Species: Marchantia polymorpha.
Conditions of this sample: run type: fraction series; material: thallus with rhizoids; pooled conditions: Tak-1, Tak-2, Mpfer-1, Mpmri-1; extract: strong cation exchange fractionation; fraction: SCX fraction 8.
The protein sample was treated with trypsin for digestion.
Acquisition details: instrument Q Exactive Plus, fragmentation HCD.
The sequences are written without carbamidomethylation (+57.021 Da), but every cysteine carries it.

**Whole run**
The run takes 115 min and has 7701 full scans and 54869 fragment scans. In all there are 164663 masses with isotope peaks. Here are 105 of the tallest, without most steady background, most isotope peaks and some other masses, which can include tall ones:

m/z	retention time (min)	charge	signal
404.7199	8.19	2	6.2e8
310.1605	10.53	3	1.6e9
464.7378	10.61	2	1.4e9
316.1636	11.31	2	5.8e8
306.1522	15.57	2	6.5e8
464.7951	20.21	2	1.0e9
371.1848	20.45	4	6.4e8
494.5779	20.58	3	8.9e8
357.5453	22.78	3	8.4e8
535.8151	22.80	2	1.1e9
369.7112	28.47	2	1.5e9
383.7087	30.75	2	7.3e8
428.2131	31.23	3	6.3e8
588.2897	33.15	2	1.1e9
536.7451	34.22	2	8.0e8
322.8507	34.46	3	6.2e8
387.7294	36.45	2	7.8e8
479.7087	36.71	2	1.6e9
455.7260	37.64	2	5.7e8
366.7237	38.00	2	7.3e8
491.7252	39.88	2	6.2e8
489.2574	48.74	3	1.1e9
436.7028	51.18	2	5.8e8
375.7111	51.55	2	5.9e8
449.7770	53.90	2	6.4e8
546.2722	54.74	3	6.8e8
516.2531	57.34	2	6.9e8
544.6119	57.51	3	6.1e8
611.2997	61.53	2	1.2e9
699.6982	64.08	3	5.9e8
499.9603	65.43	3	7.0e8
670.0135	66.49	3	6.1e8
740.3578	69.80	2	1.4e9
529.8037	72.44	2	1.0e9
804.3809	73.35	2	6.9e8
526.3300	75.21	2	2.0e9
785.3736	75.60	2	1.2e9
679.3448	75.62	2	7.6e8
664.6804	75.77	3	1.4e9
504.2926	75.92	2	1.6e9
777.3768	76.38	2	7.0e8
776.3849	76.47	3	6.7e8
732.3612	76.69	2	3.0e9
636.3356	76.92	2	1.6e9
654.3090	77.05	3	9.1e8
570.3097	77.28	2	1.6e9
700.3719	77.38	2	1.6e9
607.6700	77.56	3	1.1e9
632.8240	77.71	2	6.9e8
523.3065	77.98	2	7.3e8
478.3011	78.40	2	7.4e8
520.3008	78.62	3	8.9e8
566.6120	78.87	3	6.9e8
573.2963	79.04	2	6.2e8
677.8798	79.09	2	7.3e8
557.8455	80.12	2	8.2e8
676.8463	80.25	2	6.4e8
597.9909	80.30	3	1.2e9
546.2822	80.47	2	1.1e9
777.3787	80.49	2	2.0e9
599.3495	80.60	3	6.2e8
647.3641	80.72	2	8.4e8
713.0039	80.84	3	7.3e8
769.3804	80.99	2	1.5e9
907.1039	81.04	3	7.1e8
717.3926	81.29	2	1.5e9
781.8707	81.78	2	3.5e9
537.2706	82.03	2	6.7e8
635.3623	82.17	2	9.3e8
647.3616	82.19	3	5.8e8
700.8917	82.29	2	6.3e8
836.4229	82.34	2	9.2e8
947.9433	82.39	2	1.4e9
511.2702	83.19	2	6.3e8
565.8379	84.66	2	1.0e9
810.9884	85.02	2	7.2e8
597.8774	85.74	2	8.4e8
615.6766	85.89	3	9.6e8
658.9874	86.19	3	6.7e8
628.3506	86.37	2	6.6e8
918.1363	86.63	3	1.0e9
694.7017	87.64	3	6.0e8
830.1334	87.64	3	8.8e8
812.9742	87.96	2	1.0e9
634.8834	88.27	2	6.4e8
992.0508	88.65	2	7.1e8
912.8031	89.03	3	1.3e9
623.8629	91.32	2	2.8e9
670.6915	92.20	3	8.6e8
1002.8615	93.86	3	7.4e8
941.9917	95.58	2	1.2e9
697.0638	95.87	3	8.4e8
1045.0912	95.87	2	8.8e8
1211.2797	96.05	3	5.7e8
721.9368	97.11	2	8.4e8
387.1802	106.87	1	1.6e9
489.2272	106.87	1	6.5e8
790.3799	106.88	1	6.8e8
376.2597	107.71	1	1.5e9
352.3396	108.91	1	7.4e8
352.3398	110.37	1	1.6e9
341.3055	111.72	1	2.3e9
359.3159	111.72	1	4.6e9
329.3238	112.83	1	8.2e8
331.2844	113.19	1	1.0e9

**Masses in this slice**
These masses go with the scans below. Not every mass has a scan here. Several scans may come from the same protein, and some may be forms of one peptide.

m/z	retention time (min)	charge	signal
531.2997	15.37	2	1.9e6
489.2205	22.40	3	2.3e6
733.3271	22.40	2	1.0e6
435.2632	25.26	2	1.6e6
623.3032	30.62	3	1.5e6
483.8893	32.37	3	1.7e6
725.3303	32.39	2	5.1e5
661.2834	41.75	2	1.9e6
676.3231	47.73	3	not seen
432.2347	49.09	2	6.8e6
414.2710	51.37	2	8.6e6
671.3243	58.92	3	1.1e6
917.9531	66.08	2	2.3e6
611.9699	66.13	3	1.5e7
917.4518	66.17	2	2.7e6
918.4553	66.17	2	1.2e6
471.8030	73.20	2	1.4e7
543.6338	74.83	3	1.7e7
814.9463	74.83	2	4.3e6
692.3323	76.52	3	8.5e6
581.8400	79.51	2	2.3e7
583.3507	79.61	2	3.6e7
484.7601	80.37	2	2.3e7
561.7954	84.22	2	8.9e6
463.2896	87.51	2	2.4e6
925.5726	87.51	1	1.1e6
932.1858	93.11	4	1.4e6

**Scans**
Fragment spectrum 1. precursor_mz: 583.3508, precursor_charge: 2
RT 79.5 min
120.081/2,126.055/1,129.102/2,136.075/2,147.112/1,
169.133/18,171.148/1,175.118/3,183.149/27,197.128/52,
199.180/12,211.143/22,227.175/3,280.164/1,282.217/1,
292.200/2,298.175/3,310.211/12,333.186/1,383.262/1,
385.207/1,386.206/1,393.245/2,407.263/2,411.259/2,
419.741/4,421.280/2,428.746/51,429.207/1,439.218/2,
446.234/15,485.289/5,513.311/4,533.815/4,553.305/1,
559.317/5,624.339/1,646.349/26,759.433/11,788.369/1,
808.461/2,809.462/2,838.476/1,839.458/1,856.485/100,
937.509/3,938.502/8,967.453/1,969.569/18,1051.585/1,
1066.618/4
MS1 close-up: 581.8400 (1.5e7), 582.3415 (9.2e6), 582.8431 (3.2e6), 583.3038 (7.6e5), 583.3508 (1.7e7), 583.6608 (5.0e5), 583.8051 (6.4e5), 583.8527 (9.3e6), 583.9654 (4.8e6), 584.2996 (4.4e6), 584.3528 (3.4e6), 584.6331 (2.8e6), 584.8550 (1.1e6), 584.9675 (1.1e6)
Best candidate: VPLPLSLPSSR
Chance of being right: 0.99
From: N-acetyltransferase domain-containing protein (AXG93_2079s1170, A0A176VS21)
Fragment ions: a2 = 169.133; y1 = 175.118; int. PL-CO = 183.149; b2 = 197.128; int. PL = 211.143; y5 2+ = 280.164; a3 = 282.217; b3-H2O = 292.200; int. PLS = 298.175; b3 = 310.211; int. SLPS = 385.207; b4 = 407.263; int. LPLS = 411.259; y8-H2O 2+ = 419.741; int. PLPL = 421.280; y8 2+ = 428.746; y4-NH3 = 429.207; y4 = 446.234; y9 2+ = 485.289; y10 2+ = 533.815; y5 = 559.317; y6 = 646.349; y7 = 759.433; y8-H2O = 838.476; y8-NH3 = 839.458; y8 = 856.485; y9 = 969.569; y10 = 1066.618

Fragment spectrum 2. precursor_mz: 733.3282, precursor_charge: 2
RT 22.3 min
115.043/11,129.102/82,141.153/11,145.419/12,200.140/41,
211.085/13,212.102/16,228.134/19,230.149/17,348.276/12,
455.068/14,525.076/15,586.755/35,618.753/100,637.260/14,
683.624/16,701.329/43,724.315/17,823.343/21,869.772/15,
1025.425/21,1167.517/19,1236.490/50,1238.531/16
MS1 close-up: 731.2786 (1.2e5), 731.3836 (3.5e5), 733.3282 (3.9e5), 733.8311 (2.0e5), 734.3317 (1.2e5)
Best candidate: KTPNSDSWM(ox)NNR
Chance of being right: 0.90
From: N-acetyltransferase domain-containing protein (AXG93_2079s1170, A0A176VS21)
Fragment ions: b2 = 230.149; y10-CH4SO 2+ = 586.755; y10 2+ = 618.753; b11-H2O 2+ = 637.260; parent-CH4SO 2+ = 701.329; parent-H2O 2+ = 724.315; y6 = 823.343; y8 = 1025.425; y10 = 1236.490

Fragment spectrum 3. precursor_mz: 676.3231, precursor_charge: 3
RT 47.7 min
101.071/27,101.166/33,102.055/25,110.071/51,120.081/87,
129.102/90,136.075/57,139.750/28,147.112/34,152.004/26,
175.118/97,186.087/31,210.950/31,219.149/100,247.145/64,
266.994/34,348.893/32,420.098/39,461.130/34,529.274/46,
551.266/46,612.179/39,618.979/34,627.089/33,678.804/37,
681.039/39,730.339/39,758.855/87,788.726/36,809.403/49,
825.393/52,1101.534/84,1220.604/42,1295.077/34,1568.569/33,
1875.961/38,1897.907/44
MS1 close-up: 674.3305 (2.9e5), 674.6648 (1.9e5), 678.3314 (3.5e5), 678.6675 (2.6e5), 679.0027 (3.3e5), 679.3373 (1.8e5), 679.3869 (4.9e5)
Best candidate: VFTYGGAETPEAM(ox)KPEQR
Chance of being right: 0.90
From: Uncharacterized protein (AXG93_107s1050, A0A176WJ89)
Fragment ions: imm(Q) = 101.071; imm(E) = 102.055; imm(F) = 120.081; imm(Y) = 136.075; y1 = 175.118; int. GGA = 186.087; a2 = 219.149; b2 = 247.145; y4 = 529.274; y9 2+ = 551.266; y13 2+ = 730.339; y14 2+ = 758.855; b8 = 825.393; y9 = 1101.534

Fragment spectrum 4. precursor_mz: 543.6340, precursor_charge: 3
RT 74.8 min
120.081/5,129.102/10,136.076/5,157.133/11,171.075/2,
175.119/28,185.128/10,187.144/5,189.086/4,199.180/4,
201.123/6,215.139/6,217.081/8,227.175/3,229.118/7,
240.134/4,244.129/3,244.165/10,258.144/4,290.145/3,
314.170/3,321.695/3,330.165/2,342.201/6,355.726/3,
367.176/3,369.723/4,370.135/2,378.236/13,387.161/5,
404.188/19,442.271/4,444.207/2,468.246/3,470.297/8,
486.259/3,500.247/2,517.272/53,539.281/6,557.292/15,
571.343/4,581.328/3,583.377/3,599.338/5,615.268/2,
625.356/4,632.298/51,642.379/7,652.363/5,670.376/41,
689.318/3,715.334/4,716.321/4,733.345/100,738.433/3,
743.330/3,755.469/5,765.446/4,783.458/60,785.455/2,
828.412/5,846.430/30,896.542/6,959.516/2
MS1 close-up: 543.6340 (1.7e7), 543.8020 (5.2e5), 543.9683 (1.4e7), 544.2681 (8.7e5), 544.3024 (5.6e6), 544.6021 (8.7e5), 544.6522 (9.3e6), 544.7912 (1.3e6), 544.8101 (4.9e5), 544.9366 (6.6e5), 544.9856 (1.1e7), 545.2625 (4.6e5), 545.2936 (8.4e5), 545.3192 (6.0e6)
Best candidate: LAEKDLIITDLNDR
Chance of being right: 0.99
From: N-acetyltransferase domain-containing protein (AXG93_2079s1170, A0A176VS21)
Fragment ions: a2 = 157.133; y1 = 175.119; b2 = 185.128; int. IT-CO = 187.144; int. TD-CO = 189.086; int. LI-CO = 199.180; int. DL-CO = 201.123; int. IT = 215.139; int. TD = 217.081; int. LI = 227.175; int. DL = 229.118; int. EK-H2O = 240.134; int. KD = 244.129; int. EK = 258.144; y2 = 290.145; b3 = 314.170; int. ITD = 330.165; int. DLI = 342.201; y6 2+ = 367.176; y3-NH3 = 387.161; y3 = 404.188; int. AEKD = 444.207; int. KDLI = 470.297; y4-NH3 = 500.247; y4 = 517.272; b5-H2O = 539.281; b5 = 557.292; y5-NH3 = 615.268; y5 = 632.298; a6 = 642.379; b6-H2O = 652.363; b6 = 670.376; y6-H2O = 715.334; y6-NH3 = 716.321; y6 = 733.345; a7 = 755.469; b7-H2O = 765.446; b7 = 783.458; y7-H2O = 828.412; y7 = 846.430; b8 = 896.542; y8 = 959.516

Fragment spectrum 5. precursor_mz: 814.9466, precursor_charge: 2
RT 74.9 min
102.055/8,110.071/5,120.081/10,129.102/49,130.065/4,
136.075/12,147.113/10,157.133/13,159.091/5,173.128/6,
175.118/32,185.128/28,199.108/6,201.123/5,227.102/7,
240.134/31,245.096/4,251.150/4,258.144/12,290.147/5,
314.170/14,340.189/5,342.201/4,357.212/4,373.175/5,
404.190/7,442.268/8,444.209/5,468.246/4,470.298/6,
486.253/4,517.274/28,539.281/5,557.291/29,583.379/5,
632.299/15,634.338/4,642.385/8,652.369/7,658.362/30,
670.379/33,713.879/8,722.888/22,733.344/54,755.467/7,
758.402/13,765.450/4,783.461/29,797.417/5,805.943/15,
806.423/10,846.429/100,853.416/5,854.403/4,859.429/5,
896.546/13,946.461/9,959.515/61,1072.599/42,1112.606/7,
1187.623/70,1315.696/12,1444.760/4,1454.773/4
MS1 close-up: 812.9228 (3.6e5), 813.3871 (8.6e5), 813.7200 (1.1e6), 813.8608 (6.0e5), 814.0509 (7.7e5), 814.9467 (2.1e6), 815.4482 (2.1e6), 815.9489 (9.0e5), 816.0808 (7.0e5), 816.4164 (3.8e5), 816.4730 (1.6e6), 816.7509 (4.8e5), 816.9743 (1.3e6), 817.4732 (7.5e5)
Same neutral mass as scan 4, in a different charge state and at about the same time. Recurring here: scan 4's y1, y2, y3, y4, y5, y6, y7 and y8.
Best candidate: LAEKDLIITDLNDR
Chance of being right: 0.99
From: N-acetyltransferase domain-containing protein (AXG93_2079s1170, A0A176VS21)
Fragment ions: imm(E) = 102.055; a2 = 157.133; y1 = 175.118; b2 = 185.128; int. EK-H2O = 240.134; int. EK = 258.144; y2 = 290.147; b3 = 314.170; int. DLI = 342.201; int. KDL = 357.212; y3 = 404.190; b4 = 442.268; int. AEKD = 444.209; int. KDLI = 470.298; int. EKDL = 486.253; y4 = 517.274; b5-H2O = 539.281; b5 = 557.291; y5 = 632.299; a6 = 642.385; b6-H2O = 652.369; y11 2+ = 658.362; b6 = 670.379; y12-H2O 2+ = 713.879; y12 2+ = 722.888; y6 = 733.344; a7 = 755.467; y13 2+ = 758.402; b7-H2O = 765.450; b7 = 783.461; parent-H2O 2+ = 805.943; parent-NH3 2+ = 806.423; y7 = 846.429; b8 = 896.546; y8 = 959.515; y9 = 1072.599; b10 = 1112.606; y10 = 1187.623; y12 = 1444.760; b13 = 1454.773

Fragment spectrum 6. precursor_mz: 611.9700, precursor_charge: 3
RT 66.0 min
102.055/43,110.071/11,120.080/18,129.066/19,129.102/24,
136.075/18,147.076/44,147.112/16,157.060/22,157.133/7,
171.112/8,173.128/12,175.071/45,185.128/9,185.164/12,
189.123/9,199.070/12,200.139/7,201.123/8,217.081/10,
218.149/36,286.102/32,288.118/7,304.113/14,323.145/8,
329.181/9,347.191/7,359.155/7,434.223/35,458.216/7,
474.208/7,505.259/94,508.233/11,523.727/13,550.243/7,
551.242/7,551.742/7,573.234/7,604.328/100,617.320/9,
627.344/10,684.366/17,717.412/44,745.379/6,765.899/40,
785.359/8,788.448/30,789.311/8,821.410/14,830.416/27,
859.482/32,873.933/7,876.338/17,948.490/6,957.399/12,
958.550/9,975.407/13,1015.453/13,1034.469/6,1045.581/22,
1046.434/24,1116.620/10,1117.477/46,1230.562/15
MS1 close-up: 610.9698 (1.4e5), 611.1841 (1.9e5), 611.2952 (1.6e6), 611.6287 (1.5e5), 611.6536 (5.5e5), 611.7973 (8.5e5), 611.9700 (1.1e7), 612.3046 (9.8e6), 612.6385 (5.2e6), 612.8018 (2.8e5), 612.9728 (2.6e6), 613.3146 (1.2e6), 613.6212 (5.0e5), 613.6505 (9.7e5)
Best candidate: SSEYGGHASVAALVASEAK
Chance of being right: 0.99
From: N-acetyltransferase domain-containing protein (AXG93_2079s1170, A0A176VS21)
Fragment ions: imm(E) = 102.055; imm(H) = 110.071; y1-H2O = 129.102; imm(Y) = 136.075; a2 = 147.076; y1 = 147.112; b2-H2O = 157.060; int. AL-CO = 157.133; int. VA = 171.112; b2 = 175.071; int. AL = 185.128; int. SE-H2O = 199.070; y2-H2O = 200.139; y2-NH3 = 201.123; int. SE = 217.081; y2 = 218.149; b3-H2O = 286.102; int. ASE = 288.118; b3 = 304.113; int. GGHA = 323.145; y3-H2O = 329.181; y3 = 347.191; int. ASEA = 359.155; y4 = 434.223; y5 = 505.259; b11 2+ = 523.727; b12-H2O 2+ = 550.243; y6 = 604.328; y13 2+ = 627.344; y15 2+ = 684.366; y7 = 717.412; y16 2+ = 765.899; y8 = 788.448; b8 = 789.311; y17-H2O 2+ = 821.410; y17 2+ = 830.416; y9 = 859.482; y18 2+ = 873.933; b9 = 876.338; b10-H2O = 957.399; y10 = 958.550; b10 = 975.407; y11 = 1045.581; y12 = 1116.620; b12 = 1117.477; b13 = 1230.562

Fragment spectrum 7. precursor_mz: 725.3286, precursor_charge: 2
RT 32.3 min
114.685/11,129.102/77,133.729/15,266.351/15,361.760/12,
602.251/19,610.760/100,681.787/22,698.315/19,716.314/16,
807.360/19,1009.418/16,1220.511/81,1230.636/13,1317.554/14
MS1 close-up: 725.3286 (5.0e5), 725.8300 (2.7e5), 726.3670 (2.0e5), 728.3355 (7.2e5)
Against scan 2, this peptide measures about 16.00 Da lighter. Shifted by that mass, divided by the ion's charge: scan 2's y6 to 807.360, y8 to 1009.418, y10 to 1220.511, y10 2+ to 610.760.
Best candidate: KTPNSDSWMNNR
Chance of being right: 0.90
From: N-acetyltransferase domain-containing protein (AXG93_2079s1170, A0A176VS21)
Fragment ions: y10-NH3 2+ = 602.251; y10 2+ = 610.760; parent-H2O 2+ = 716.314; y6 = 807.360; y8 = 1009.418; y10 = 1220.511

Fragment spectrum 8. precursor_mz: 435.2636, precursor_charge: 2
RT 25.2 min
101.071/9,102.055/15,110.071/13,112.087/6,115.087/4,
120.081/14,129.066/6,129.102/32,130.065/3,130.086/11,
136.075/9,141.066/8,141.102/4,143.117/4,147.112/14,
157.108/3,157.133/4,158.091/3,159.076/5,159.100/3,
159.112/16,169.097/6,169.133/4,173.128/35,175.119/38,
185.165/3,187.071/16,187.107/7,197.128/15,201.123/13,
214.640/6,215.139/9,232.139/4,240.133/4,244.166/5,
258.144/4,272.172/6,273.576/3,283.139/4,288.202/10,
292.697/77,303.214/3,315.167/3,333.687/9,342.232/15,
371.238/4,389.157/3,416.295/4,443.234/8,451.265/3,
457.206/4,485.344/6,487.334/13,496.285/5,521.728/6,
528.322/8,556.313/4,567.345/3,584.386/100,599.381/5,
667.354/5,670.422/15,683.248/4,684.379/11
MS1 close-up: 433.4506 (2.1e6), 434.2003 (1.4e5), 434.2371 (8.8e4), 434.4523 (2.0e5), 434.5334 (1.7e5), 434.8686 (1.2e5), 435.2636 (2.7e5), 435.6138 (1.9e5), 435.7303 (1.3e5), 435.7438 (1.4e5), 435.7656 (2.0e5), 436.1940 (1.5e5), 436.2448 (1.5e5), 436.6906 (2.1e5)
Best candidate: ADVPAIKR
Chance of being right: 0.95
From: N-acetyltransferase domain-containing protein (AXG93_2079s1170, A0A176VS21)
Fragment ions: imm(R-NH3) = 112.087; int. PA-CO = 141.102; y1-H2O = 157.108; y1-NH3 = 158.091; a2 = 159.076; int. PA = 169.097; int. VP-CO = 169.133; y1 = 175.119; b2 = 187.071; int. VP = 197.128; a3 = 258.144; y5 2+ = 292.697; y2 = 303.214; y6 2+ = 342.232; y3 = 416.295; y4 = 487.334; y5 = 584.386

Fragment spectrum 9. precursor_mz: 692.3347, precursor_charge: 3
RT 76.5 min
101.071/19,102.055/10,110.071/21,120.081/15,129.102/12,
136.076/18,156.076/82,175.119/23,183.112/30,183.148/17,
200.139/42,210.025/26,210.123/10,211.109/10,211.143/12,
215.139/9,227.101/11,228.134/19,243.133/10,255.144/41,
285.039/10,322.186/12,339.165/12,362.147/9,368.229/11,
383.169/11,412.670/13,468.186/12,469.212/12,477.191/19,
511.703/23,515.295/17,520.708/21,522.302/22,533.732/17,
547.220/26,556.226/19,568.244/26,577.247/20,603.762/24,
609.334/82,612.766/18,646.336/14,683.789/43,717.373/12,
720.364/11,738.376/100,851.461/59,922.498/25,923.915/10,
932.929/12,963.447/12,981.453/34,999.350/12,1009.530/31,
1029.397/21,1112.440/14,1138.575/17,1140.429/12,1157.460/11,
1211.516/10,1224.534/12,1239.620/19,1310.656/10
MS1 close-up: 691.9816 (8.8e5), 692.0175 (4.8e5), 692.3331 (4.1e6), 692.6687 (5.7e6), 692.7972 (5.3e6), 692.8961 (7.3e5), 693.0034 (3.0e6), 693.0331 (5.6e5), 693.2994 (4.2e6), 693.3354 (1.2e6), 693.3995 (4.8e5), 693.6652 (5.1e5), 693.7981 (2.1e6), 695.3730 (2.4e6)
Best candidate: LPEQCHATESALESSLFR
Chance of being right: 0.99
From: N-acetyltransferase domain-containing protein (AXG93_2079s1170, A0A176VS21)
Fragment ions: imm(Q) = 101.071; imm(E) = 102.055; imm(H) = 110.071; imm(F) = 120.081; y1 = 175.119; a2 = 183.148; b2 = 211.143; int. LE-CO = 215.139; int. PE = 227.101; int. LE = 243.133; y2 = 322.186; b6 2+ = 383.169; b8 2+ = 469.212; y4 = 522.302; b9 2+ = 533.732; b10-H2O 2+ = 568.244; b10 2+ = 577.247; b11-H2O 2+ = 603.762; y5 = 609.334; b11 2+ = 612.766; y6-H2O = 720.364; y6 = 738.376; y7 = 851.461; y8 = 922.498; y16-H2O 2+ = 923.915; y16 2+ = 932.929; y17 2+ = 981.453; y9 = 1009.530; y10 = 1138.575; b11 = 1224.534; y11 = 1239.620; y12 = 1310.656

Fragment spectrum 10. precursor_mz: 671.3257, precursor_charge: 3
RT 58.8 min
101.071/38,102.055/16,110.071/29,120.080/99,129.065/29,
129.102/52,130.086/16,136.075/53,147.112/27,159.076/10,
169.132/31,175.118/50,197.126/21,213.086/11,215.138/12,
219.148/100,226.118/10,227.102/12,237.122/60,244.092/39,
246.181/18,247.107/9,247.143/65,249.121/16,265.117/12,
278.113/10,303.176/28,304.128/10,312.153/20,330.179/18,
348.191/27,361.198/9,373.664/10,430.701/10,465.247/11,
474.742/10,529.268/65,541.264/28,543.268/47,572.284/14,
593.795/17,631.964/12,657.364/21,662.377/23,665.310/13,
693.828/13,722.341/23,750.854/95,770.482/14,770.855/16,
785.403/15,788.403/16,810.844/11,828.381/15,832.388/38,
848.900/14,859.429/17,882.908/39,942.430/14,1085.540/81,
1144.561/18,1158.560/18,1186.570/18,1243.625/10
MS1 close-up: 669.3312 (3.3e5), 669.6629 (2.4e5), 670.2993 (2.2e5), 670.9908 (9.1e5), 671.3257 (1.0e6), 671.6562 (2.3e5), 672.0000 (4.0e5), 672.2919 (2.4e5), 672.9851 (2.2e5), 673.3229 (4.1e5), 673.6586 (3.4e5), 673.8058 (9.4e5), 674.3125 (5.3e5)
Best candidate: VFTYGGAETPEAMKPEQR with an M+1 precursor
Chance of being right: 0.99
From: Uncharacterized protein (AXG93_107s1050, A0A176WJ89)
Fragment ions: imm(Q) = 101.071; imm(E) = 102.055; imm(F) = 120.080; int. GA = 129.065; imm(Y) = 136.075; y1 = 175.118; a2 = 219.148; int. PE = 227.102; int. TY-CO = 237.122; int. TY-H2O = 247.107; b2 = 247.143; int. FT = 249.121; int. TY = 265.117; int. YGG = 278.113; y2 = 303.176; b3-H2O = 330.179; b3 = 348.191; y4 = 529.268; y9 2+ = 543.268; y10 2+ = 593.795; y5 = 657.364; parent-NH3 3+ = 665.310; y12 2+ = 693.828; y13 2+ = 722.341; y14 2+ = 750.854; y6 = 788.403; y15 2+ = 832.388; y7 = 859.429; y16 2+ = 882.908; y9 = 1085.540; y10 = 1186.570

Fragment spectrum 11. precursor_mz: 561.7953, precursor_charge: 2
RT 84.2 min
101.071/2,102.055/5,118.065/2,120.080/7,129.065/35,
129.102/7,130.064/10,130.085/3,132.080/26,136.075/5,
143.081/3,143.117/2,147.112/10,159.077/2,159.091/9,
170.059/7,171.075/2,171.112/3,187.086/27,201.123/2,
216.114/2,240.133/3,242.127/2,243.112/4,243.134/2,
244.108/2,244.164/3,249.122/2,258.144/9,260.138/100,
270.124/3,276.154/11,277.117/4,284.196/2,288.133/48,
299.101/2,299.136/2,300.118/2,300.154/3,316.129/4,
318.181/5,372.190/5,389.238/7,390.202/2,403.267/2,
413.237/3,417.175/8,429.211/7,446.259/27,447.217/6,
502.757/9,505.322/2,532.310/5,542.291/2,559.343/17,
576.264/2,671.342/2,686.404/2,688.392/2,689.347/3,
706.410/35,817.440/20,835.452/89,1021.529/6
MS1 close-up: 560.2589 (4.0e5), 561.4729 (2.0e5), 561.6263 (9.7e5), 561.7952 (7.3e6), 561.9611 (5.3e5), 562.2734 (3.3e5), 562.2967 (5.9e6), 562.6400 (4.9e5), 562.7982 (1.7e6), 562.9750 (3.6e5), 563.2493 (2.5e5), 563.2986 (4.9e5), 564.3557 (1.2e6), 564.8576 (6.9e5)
Best candidate: TWEFLGLEK
Chance of being right: 0.99
From: Subtilisin-like protease (Mp_6g12710, A0AAF6BRD5)
Fragment ions: imm(E) = 102.055; imm(F) = 120.080; y1-H2O = 129.102; y1-NH3 = 130.085; int. LG-CO = 143.117; y1 = 147.112; imm(W) = 159.091; int. LG = 171.112; int. LE = 243.134; int. EF-CO = 249.122; y2-H2O = 258.144; a2 = 260.138; b2-H2O = 270.124; y2 = 276.154; int. EF = 277.117; int. LGL = 284.196; b2 = 288.133; int. GLE = 300.154; int. WE = 316.129; int. FLG = 318.181; int. EFL-H2O = 372.190; y3 = 389.238; int. EFL = 390.202; int. LGLE = 413.237; b3 = 417.175; y4 = 446.259; y8-NH3 2+ = 502.757; y5 = 559.343; y6 = 706.410; y7-H2O = 817.440; y7 = 835.452; y8 = 1021.529

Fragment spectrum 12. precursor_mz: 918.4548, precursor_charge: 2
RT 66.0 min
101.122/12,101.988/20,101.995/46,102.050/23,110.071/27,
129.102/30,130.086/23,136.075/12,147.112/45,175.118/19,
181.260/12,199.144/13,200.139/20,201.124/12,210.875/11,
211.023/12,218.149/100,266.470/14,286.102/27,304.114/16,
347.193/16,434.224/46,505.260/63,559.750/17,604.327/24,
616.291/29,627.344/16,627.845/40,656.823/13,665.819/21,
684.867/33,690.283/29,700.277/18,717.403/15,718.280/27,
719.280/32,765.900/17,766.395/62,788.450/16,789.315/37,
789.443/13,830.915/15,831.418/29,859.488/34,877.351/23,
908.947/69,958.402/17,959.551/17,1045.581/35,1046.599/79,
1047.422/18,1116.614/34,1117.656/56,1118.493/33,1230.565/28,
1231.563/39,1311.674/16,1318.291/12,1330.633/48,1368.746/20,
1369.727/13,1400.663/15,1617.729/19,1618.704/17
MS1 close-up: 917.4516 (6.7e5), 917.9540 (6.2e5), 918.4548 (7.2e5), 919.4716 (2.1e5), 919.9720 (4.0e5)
Best candidate: SSEYGGHASVAALVASEAK with an M+2 precursor
Chance of being right: 0.99
From: N-acetyltransferase domain-containing protein (AXG93_2079s1170, A0A176VS21)
Fragment ions: imm(H) = 110.071; y1-H2O = 129.102; y1-NH3 = 130.086; imm(Y) = 136.075; y1 = 147.112; y2-H2O = 200.139; y2-NH3 = 201.124; y2 = 218.149; b3-H2O = 286.102; b3 = 304.114; y3 = 347.193; y4 = 434.224; y5 = 505.260; y6 = 604.327; y13 2+ = 627.344; y13 2+ isotope = 627.845; a7 = 690.283; b7-H2O = 700.277; y7 = 717.403; b7 = 718.280; b7 isotope = 719.280; y16 2+ = 765.900; y16 2+ isotope = 766.395; y8 = 788.450; b8 = 789.315; y9 = 859.488; parent-NH3 2+ = 908.947; y11 = 1045.581; y12 = 1116.614; b13 = 1230.565; b13 isotope = 1231.563; b15 = 1400.663

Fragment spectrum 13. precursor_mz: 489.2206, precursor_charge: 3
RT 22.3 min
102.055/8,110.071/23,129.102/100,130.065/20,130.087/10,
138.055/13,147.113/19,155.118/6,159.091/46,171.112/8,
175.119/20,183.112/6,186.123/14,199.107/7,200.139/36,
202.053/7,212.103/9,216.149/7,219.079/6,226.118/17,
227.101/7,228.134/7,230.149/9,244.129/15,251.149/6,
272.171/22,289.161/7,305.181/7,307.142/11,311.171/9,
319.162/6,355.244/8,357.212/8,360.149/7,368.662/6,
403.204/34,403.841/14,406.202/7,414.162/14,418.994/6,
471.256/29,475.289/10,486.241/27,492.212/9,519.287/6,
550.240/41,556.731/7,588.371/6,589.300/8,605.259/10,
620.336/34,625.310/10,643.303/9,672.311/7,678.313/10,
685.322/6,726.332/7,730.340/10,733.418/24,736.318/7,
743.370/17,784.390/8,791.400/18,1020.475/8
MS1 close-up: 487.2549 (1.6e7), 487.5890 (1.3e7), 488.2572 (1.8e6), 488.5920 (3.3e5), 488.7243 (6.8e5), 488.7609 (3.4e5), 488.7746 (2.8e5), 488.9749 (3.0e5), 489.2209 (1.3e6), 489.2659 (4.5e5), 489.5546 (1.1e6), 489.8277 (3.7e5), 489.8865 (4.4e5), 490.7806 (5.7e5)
Best candidate: KTPNSDSWM(ox)NNR
Chance of being right: 0.99
From: N-acetyltransferase domain-containing protein (AXG93_2079s1170, A0A176VS21)
Fragment ions: imm(W) = 159.091; y1 = 175.119; b2 = 230.149; y2 = 289.161; y5-NH3 2+ = 360.149; y5 2+ = 368.662; y3 = 403.204; int. PNSD = 414.162; y4-CH4SO = 486.241; y4 = 550.240; b6 = 643.303; b7 = 730.340; y5 = 736.318

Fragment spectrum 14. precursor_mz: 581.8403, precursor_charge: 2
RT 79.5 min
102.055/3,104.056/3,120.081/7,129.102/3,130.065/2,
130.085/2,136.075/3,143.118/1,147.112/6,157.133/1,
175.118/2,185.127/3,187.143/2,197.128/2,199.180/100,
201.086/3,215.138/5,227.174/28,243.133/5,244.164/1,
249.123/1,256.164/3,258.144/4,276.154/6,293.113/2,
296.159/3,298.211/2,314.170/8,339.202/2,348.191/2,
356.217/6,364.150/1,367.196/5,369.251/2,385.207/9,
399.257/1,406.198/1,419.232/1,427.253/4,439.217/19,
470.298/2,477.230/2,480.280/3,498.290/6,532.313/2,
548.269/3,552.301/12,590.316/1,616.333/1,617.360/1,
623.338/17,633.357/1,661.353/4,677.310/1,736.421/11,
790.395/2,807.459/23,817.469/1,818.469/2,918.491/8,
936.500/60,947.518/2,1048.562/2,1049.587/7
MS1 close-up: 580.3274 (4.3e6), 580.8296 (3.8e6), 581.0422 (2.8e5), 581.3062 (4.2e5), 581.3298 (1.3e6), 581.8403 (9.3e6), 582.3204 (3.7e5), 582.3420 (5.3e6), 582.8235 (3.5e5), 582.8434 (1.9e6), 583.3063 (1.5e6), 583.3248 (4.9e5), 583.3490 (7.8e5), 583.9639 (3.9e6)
Best candidate: LIEALALYEK
Chance of being right: 0.99
From: N-acetyltransferase domain-containing protein (AXG93_2079s1170, A0A176VS21)
Fragment ions: imm(E) = 102.055; y1-H2O = 129.102; y1-NH3 = 130.085; imm(Y) = 136.075; y1 = 147.112; int. AL-CO = 157.133; int. AL = 185.127; a2 = 199.180; int. EA = 201.086; int. IE-CO = 215.138; b2 = 227.174; int. IE = 243.133; int. ALA = 256.164; y2-H2O = 258.144; y2 = 276.154; int. YE = 293.113; int. IEA-H2O = 296.159; int. LAL = 298.211; int. IEA = 314.170; int. ALY = 348.191; b3 = 356.217; int. ALAL = 369.251; int. EALA = 385.207; a4 = 399.257; int. LYE = 406.198; b4 = 427.253; y3 = 439.217; int. ALYE = 477.230; y4 = 552.301; y5 = 623.338; y6 = 736.421; y7 = 807.459; y8-H2O = 918.491; y8 = 936.500; y9 = 1049.587

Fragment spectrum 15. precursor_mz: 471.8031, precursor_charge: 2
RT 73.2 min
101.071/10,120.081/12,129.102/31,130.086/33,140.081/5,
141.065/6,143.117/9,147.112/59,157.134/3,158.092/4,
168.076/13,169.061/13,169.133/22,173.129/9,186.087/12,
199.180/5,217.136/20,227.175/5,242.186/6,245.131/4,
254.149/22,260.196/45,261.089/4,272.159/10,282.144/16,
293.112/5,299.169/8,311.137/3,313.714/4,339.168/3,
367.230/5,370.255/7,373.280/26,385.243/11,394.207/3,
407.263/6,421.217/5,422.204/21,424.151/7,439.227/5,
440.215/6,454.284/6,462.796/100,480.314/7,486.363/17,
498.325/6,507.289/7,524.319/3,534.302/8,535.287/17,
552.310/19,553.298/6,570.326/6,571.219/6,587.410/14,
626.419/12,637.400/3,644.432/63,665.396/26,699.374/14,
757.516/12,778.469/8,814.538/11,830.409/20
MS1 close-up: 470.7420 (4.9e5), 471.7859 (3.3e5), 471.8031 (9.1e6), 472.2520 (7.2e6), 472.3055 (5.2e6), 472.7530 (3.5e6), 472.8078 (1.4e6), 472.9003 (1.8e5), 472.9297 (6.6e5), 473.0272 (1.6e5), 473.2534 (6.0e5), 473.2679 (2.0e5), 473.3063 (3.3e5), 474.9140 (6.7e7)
Best candidate: QGLGTILLK
Chance of being right: 0.99
From: N-acetyltransferase domain-containing protein (AXG93_2079s1170, A0A176VS21)
Fragment ions: a1 = 101.071; y1-H2O = 129.102; y1-NH3 = 130.086; y1 = 147.112; a2 = 158.092; b2-H2O = 168.076; b2-NH3 = 169.061; b2 = 186.087; int. IL-CO = 199.180; int. IL = 227.175; y2-H2O = 242.186; int. LGT-H2O = 254.149; y2 = 260.196; int. LGT = 272.159; b3-NH3 = 282.144; b3 = 299.169; y6-H2O 2+ = 313.714; b4-NH3 = 339.168; y7-H2O 2+ = 370.255; y3 = 373.280; int. LGTI = 385.243; b5-H2O = 439.227; b5-NH3 = 440.215; parent-H2O 2+ = 462.796; y4 = 486.363; b6-H2O = 552.310; b6-NH3 = 553.298; b6 = 570.326; y5 = 587.410; y6-H2O = 626.419; y6 = 644.432; b7-H2O = 665.396; y7 = 757.516; y8 = 814.538

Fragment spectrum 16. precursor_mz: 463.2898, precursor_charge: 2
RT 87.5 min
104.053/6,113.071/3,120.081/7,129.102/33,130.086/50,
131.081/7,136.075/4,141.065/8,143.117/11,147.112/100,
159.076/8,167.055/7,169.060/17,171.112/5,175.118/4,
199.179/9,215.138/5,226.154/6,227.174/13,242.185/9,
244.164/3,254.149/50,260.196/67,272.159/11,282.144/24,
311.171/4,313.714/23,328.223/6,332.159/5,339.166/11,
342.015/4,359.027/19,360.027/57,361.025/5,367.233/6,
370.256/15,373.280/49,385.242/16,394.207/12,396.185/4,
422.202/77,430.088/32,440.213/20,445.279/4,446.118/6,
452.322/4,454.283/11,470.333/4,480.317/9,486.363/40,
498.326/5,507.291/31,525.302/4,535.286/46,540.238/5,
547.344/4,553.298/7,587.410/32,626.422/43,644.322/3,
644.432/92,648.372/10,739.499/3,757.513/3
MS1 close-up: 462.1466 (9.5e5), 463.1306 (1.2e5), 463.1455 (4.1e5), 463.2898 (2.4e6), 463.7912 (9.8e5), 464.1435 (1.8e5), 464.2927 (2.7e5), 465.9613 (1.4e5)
Against scan 15, the neutral mass is about 17.03 Da lighter. Recurring here: that scan's y1, y2, y3, y4, y5, y6 and y7. Shifted by that mass: that scan's b2 to 169.060, b3 to 282.144, b6 to 553.298.
Best candidate: (pyro)-QGLGTILLK
Chance of being right: 0.99
From: N-acetyltransferase domain-containing protein (AXG93_2079s1170, A0A176VS21)
Fragment ions: y1-H2O = 129.102; y1-NH3 = 130.086; int. GT-CO = 131.081; a2 = 141.065; int. GL-CO = 143.117; y1 = 147.112; int. GT = 159.076; b2 = 169.060; int. GL = 171.112; int. IL-CO = 199.179; int. TI = 215.138; int. IL = 227.174; y2-H2O = 242.185; a3 = 254.149; y2 = 260.196; int. LGT = 272.159; b3 = 282.144; a4 = 311.171; y6-H2O 2+ = 313.714; int. TIL = 328.223; b4 = 339.166; y7-H2O 2+ = 370.256; y3 = 373.280; int. LGTI = 385.242; b5-H2O = 422.202; b5 = 440.213; parent-H2O 2+ = 454.283; y4 = 486.363; a6 = 525.302; b6-H2O = 535.286; b6 = 553.298; y5 = 587.410; y6-H2O = 626.422; y6 = 644.432; b7-H2O = 648.372; y7-H2O = 739.499; y7 = 757.513

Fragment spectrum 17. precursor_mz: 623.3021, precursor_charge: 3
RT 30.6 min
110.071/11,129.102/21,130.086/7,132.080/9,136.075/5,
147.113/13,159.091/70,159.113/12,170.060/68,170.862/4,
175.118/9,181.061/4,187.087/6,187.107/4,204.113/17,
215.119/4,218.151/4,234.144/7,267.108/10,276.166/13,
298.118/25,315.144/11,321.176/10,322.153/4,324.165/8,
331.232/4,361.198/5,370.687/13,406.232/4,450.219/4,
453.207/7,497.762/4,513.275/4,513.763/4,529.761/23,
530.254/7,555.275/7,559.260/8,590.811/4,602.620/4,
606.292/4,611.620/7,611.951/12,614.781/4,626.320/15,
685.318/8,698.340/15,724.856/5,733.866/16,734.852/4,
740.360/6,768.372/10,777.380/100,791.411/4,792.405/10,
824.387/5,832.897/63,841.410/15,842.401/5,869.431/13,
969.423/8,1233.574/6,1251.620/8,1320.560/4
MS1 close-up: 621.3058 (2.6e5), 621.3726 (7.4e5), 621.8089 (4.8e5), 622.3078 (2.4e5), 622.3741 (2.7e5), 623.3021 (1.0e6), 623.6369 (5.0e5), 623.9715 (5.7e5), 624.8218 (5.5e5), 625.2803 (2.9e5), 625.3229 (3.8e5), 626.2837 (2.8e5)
Best candidate: WQSAGSPERPPPQESSK
Chance of being right: 0.99
From: N-acetyltransferase domain-containing protein (AXG93_2079s1170, A0A176VS21)
Fragment ions: y1-H2O = 129.102; y1-NH3 = 130.086; y1 = 147.113; imm(W) = 159.091; y2 = 234.144; b2-NH3 = 298.118; b2 = 315.144; y3 = 321.176; y4 = 450.219; y9 2+ = 513.275; y11 2+ = 626.320; y13 2+ = 698.340; y14-H2O 2+ = 724.856; y14 2+ = 733.866; y15-H2O 2+ = 768.372; y15 2+ = 777.380; y16-NH3 2+ = 832.897; y16 2+ = 841.410; y8 = 869.431; y11 = 1251.620

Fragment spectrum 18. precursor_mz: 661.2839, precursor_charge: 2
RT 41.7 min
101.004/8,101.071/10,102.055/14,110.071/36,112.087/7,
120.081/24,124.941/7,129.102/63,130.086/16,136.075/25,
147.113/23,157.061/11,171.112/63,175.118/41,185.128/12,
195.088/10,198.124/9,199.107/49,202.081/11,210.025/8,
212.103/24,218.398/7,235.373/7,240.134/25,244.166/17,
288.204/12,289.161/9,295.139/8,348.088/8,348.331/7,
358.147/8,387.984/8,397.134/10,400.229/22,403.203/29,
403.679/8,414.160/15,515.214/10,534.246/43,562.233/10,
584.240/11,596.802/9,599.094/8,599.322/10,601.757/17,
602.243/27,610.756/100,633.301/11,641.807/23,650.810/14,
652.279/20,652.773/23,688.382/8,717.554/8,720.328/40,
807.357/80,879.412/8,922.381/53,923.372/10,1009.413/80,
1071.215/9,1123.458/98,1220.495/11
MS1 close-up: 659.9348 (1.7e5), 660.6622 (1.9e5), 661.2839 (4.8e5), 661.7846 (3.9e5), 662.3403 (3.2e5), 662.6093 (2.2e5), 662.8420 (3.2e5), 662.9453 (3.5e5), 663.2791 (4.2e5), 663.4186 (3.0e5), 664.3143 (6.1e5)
Against scan 7, this peptide measures about 128.09 Da lighter. The peaks in common include scan 7's y6, y8, y10 and y10 2+.
Best candidate: TPNSDSWMNNR
Chance of being right: 0.99
From: N-acetyltransferase domain-containing protein (AXG93_2079s1170, A0A176VS21)
Fragment ions: imm(R-NH3) = 112.087; a2 = 171.112; y1 = 175.118; b2 = 199.107; int. NS = 202.081; int. PN = 212.103; y2 = 289.161; b3-H2O = 295.139; y3 = 403.203; int. PNSD = 414.160; b5 = 515.214; y4 = 534.246; y9 2+ = 562.233; b6-H2O = 584.240; y10-H2O 2+ = 601.757; b6 = 602.243; y10 2+ = 610.756; parent-H2O 2+ = 652.279; parent-NH3 2+ = 652.773; y5 = 720.328; y6 = 807.357; y7 = 922.381; y8 = 1009.413; y9 = 1123.458; y10 = 1220.495

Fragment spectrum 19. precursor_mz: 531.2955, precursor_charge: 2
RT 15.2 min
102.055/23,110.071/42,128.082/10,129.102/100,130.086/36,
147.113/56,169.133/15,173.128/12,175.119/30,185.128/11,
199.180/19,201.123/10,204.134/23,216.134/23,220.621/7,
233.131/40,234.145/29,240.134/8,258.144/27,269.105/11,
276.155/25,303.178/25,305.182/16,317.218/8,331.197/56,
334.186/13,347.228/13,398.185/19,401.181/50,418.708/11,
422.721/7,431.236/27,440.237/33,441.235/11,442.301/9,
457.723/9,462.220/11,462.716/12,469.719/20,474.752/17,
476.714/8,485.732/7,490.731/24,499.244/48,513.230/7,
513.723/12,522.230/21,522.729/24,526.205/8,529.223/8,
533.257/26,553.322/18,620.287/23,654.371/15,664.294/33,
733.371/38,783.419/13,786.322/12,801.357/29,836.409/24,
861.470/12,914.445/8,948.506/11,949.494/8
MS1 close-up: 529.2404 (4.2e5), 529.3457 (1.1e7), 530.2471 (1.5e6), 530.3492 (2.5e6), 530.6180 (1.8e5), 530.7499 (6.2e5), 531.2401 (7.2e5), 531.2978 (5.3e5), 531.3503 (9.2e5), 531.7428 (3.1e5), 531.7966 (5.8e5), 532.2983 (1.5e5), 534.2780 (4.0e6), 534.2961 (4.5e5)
Best candidate: LSKLEGETGK
Chance of being right: 0.99
From: N-acetyltransferase domain-containing protein (AXG93_2079s1170, A0A176VS21)
Fragment ions: imm(E) = 102.055; y1-H2O = 129.102; y1-NH3 = 130.086; y1 = 147.113; a2 = 173.128; b2 = 201.123; y2 = 204.134; y3 = 305.182; y8-NH3 2+ = 422.721; y8 2+ = 431.236; b4 = 442.301; y9 2+ = 474.752; y6 = 620.287; y7 = 733.371; y8 = 861.470; y9 = 948.506

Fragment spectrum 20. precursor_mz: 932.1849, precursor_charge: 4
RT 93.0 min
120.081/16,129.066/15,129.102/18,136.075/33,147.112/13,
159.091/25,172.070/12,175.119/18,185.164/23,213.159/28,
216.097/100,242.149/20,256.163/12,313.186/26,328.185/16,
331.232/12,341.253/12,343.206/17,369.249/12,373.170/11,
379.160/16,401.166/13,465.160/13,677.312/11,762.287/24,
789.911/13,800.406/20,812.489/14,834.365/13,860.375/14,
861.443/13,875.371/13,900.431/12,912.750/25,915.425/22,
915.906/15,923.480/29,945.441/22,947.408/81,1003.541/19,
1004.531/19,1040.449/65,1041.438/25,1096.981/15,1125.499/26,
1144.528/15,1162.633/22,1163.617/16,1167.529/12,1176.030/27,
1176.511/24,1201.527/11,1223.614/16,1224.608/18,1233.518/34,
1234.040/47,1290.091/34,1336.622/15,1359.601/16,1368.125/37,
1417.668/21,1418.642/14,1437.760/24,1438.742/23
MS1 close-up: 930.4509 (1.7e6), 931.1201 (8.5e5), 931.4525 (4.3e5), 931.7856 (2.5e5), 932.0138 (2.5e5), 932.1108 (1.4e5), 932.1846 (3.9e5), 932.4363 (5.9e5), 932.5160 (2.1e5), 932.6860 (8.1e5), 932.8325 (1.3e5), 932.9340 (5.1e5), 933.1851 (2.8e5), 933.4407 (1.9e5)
Best candidate: TNYGEDVIVGVLDTGIWPEHESFHDDGM(ox)GPVPAR
Chance of being right: 0.99
From: Subtilisin-like protease (Mp_6g12710, A0AAF6BRD5)
Fragment ions: imm(F) = 120.081; imm(Y) = 136.075; imm(W) = 159.091; y1 = 175.119; int. VI-CO = 185.164; int. VI = 213.159; b2 = 216.097; int. VGV = 256.163; int. DVI = 328.185; y3 = 343.206; int. VIVG = 369.249; b3 = 379.160; int. GEDV = 401.166; int. YGED = 465.160; b7-NH3 = 762.287; y8 = 800.406; y15 2+ = 834.365; y23 3+ = 860.375; b8-NH3 = 875.371; y9 = 915.425; y26 3+ = 945.441; y17 2+ = 947.408; y18 2+ = 1040.449; y19 2+ = 1096.981; y20 2+ = 1125.499; y11 = 1167.529; y21 2+ = 1176.030; y22 2+ = 1233.518; y23 2+ = 1290.091; y25-NH3 2+ = 1359.601; y25 2+ = 1368.125; y26 2+ = 1417.668

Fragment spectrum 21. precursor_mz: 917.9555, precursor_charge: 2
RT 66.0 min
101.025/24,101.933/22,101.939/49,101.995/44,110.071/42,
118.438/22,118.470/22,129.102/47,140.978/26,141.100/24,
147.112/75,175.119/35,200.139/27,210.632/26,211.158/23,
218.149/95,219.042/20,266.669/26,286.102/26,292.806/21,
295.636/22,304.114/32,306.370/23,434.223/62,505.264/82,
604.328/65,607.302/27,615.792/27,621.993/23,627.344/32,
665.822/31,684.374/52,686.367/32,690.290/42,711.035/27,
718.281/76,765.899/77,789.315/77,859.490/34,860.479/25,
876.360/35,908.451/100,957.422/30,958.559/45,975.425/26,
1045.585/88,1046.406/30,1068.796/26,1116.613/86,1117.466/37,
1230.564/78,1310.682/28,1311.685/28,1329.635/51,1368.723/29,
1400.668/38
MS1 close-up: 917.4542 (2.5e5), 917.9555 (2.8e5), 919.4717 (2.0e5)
Best candidate: SSEYGGHASVAALVASEAK with an M+1 precursor
Chance of being right: 0.99
From: N-acetyltransferase domain-containing protein (AXG93_2079s1170, A0A176VS21)
Fragment ions: imm(H) = 110.071; y1-H2O = 129.102; y1 = 147.112; y2-H2O = 200.139; y2 = 218.149; b3-H2O = 286.102; b3 = 304.114; y4 = 434.223; y5 = 505.264; y6 = 604.328; b13 2+ = 615.792; y13 2+ = 627.344; y15 2+ = 684.374; b7 = 718.281; y16 2+ = 765.899; b8 = 789.315; y9 = 859.490; b9 = 876.360; parent-H2O 2+ = 908.451; b10-H2O = 957.422; y10 = 958.559; b10 = 975.425; y11 = 1045.585; y12 = 1116.613; b13 = 1230.564; y14 = 1310.682; y14 isotope = 1311.685; b14 = 1329.635; b15 = 1400.668

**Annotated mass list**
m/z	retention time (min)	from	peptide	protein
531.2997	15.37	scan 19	LSKLEGETGK	N-acetyltransferase domain-containing protein (A0A176VS21)
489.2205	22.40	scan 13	KTPNSDSWM(ox)NNR	N-acetyltransferase domain-containing protein (A0A176VS21)
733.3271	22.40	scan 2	KTPNSDSWM(ox)NNR	N-acetyltransferase domain-containing protein (A0A176VS21)
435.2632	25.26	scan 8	ADVPAIKR	N-acetyltransferase domain-containing protein (A0A176VS21)
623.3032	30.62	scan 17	WQSAGSPERPPPQESSK	N-acetyltransferase domain-containing protein (A0A176VS21)
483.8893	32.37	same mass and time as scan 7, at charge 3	KTPNSDSWMNNR	N-acetyltransferase domain-containing protein (A0A176VS21)
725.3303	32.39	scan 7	KTPNSDSWMNNR	N-acetyltransferase domain-containing protein (A0A176VS21)
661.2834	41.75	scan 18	TPNSDSWMNNR	N-acetyltransferase domain-containing protein (A0A176VS21)
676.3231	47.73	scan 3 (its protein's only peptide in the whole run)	VFTYGGAETPEAM(ox)KPEQR	Uncharacterized protein (A0A176WJ89) (rests on one peptide)
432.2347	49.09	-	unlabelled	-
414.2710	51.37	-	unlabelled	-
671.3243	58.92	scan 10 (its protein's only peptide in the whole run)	VFTYGGAETPEAMKPEQR with an M+1 precursor	Uncharacterized protein (A0A176WJ89) (rests on one peptide)
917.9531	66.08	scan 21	SSEYGGHASVAALVASEAK with an M+1 precursor	N-acetyltransferase domain-containing protein (A0A176VS21)
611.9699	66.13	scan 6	SSEYGGHASVAALVASEAK	N-acetyltransferase domain-containing protein (A0A176VS21)
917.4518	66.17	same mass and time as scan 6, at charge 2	SSEYGGHASVAALVASEAK	N-acetyltransferase domain-containing protein (A0A176VS21)
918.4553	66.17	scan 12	SSEYGGHASVAALVASEAK with an M+2 precursor	N-acetyltransferase domain-containing protein (A0A176VS21)
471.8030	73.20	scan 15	QGLGTILLK	N-acetyltransferase domain-containing protein (A0A176VS21)
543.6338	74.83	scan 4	LAEKDLIITDLNDR	N-acetyltransferase domain-containing protein (A0A176VS21)
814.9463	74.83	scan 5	LAEKDLIITDLNDR	N-acetyltransferase domain-containing protein (A0A176VS21)
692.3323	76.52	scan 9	LPEQCHATESALESSLFR	N-acetyltransferase domain-containing protein (A0A176VS21)
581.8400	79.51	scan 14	LIEALALYEK	N-acetyltransferase domain-containing protein (A0A176VS21)
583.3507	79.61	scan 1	VPLPLSLPSSR	N-acetyltransferase domain-containing protein (A0A176VS21)
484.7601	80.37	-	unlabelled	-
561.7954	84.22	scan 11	TWEFLGLEK	Subtilisin-like protease (A0AAF6BRD5)
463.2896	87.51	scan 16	(pyro)-QGLGTILLK	N-acetyltransferase domain-containing protein (A0A176VS21)
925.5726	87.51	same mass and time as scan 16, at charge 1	(pyro)-QGLGTILLK	N-acetyltransferase domain-containing protein (A0A176VS21)
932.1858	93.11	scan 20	TNYGEDVIVGVLDTGIWPEHESFHDDGM(ox)GPVPAR	Subtilisin-like protease (A0AAF6BRD5)

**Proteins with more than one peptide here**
- Scans 1, 2, 4, 5, 6, 7, 8, 9, 12, 13, 14, 15, 16, 17, 18, 19 and 21: 11 peptides of N-acetyltransferase domain-containing protein (AXG93_2079s1170, A0A176VS21). These scans cover residues 40-49, 54-67, 134-164, 244-271, 516-551 and 647-655 of its 709 residues.
- Scans 11 and 20: 2 peptides of Subtilisin-like protease (Mp_6g12710, A0AAF6BRD5). These scans cover residues 117-125 and 139-172 of its 794 residues.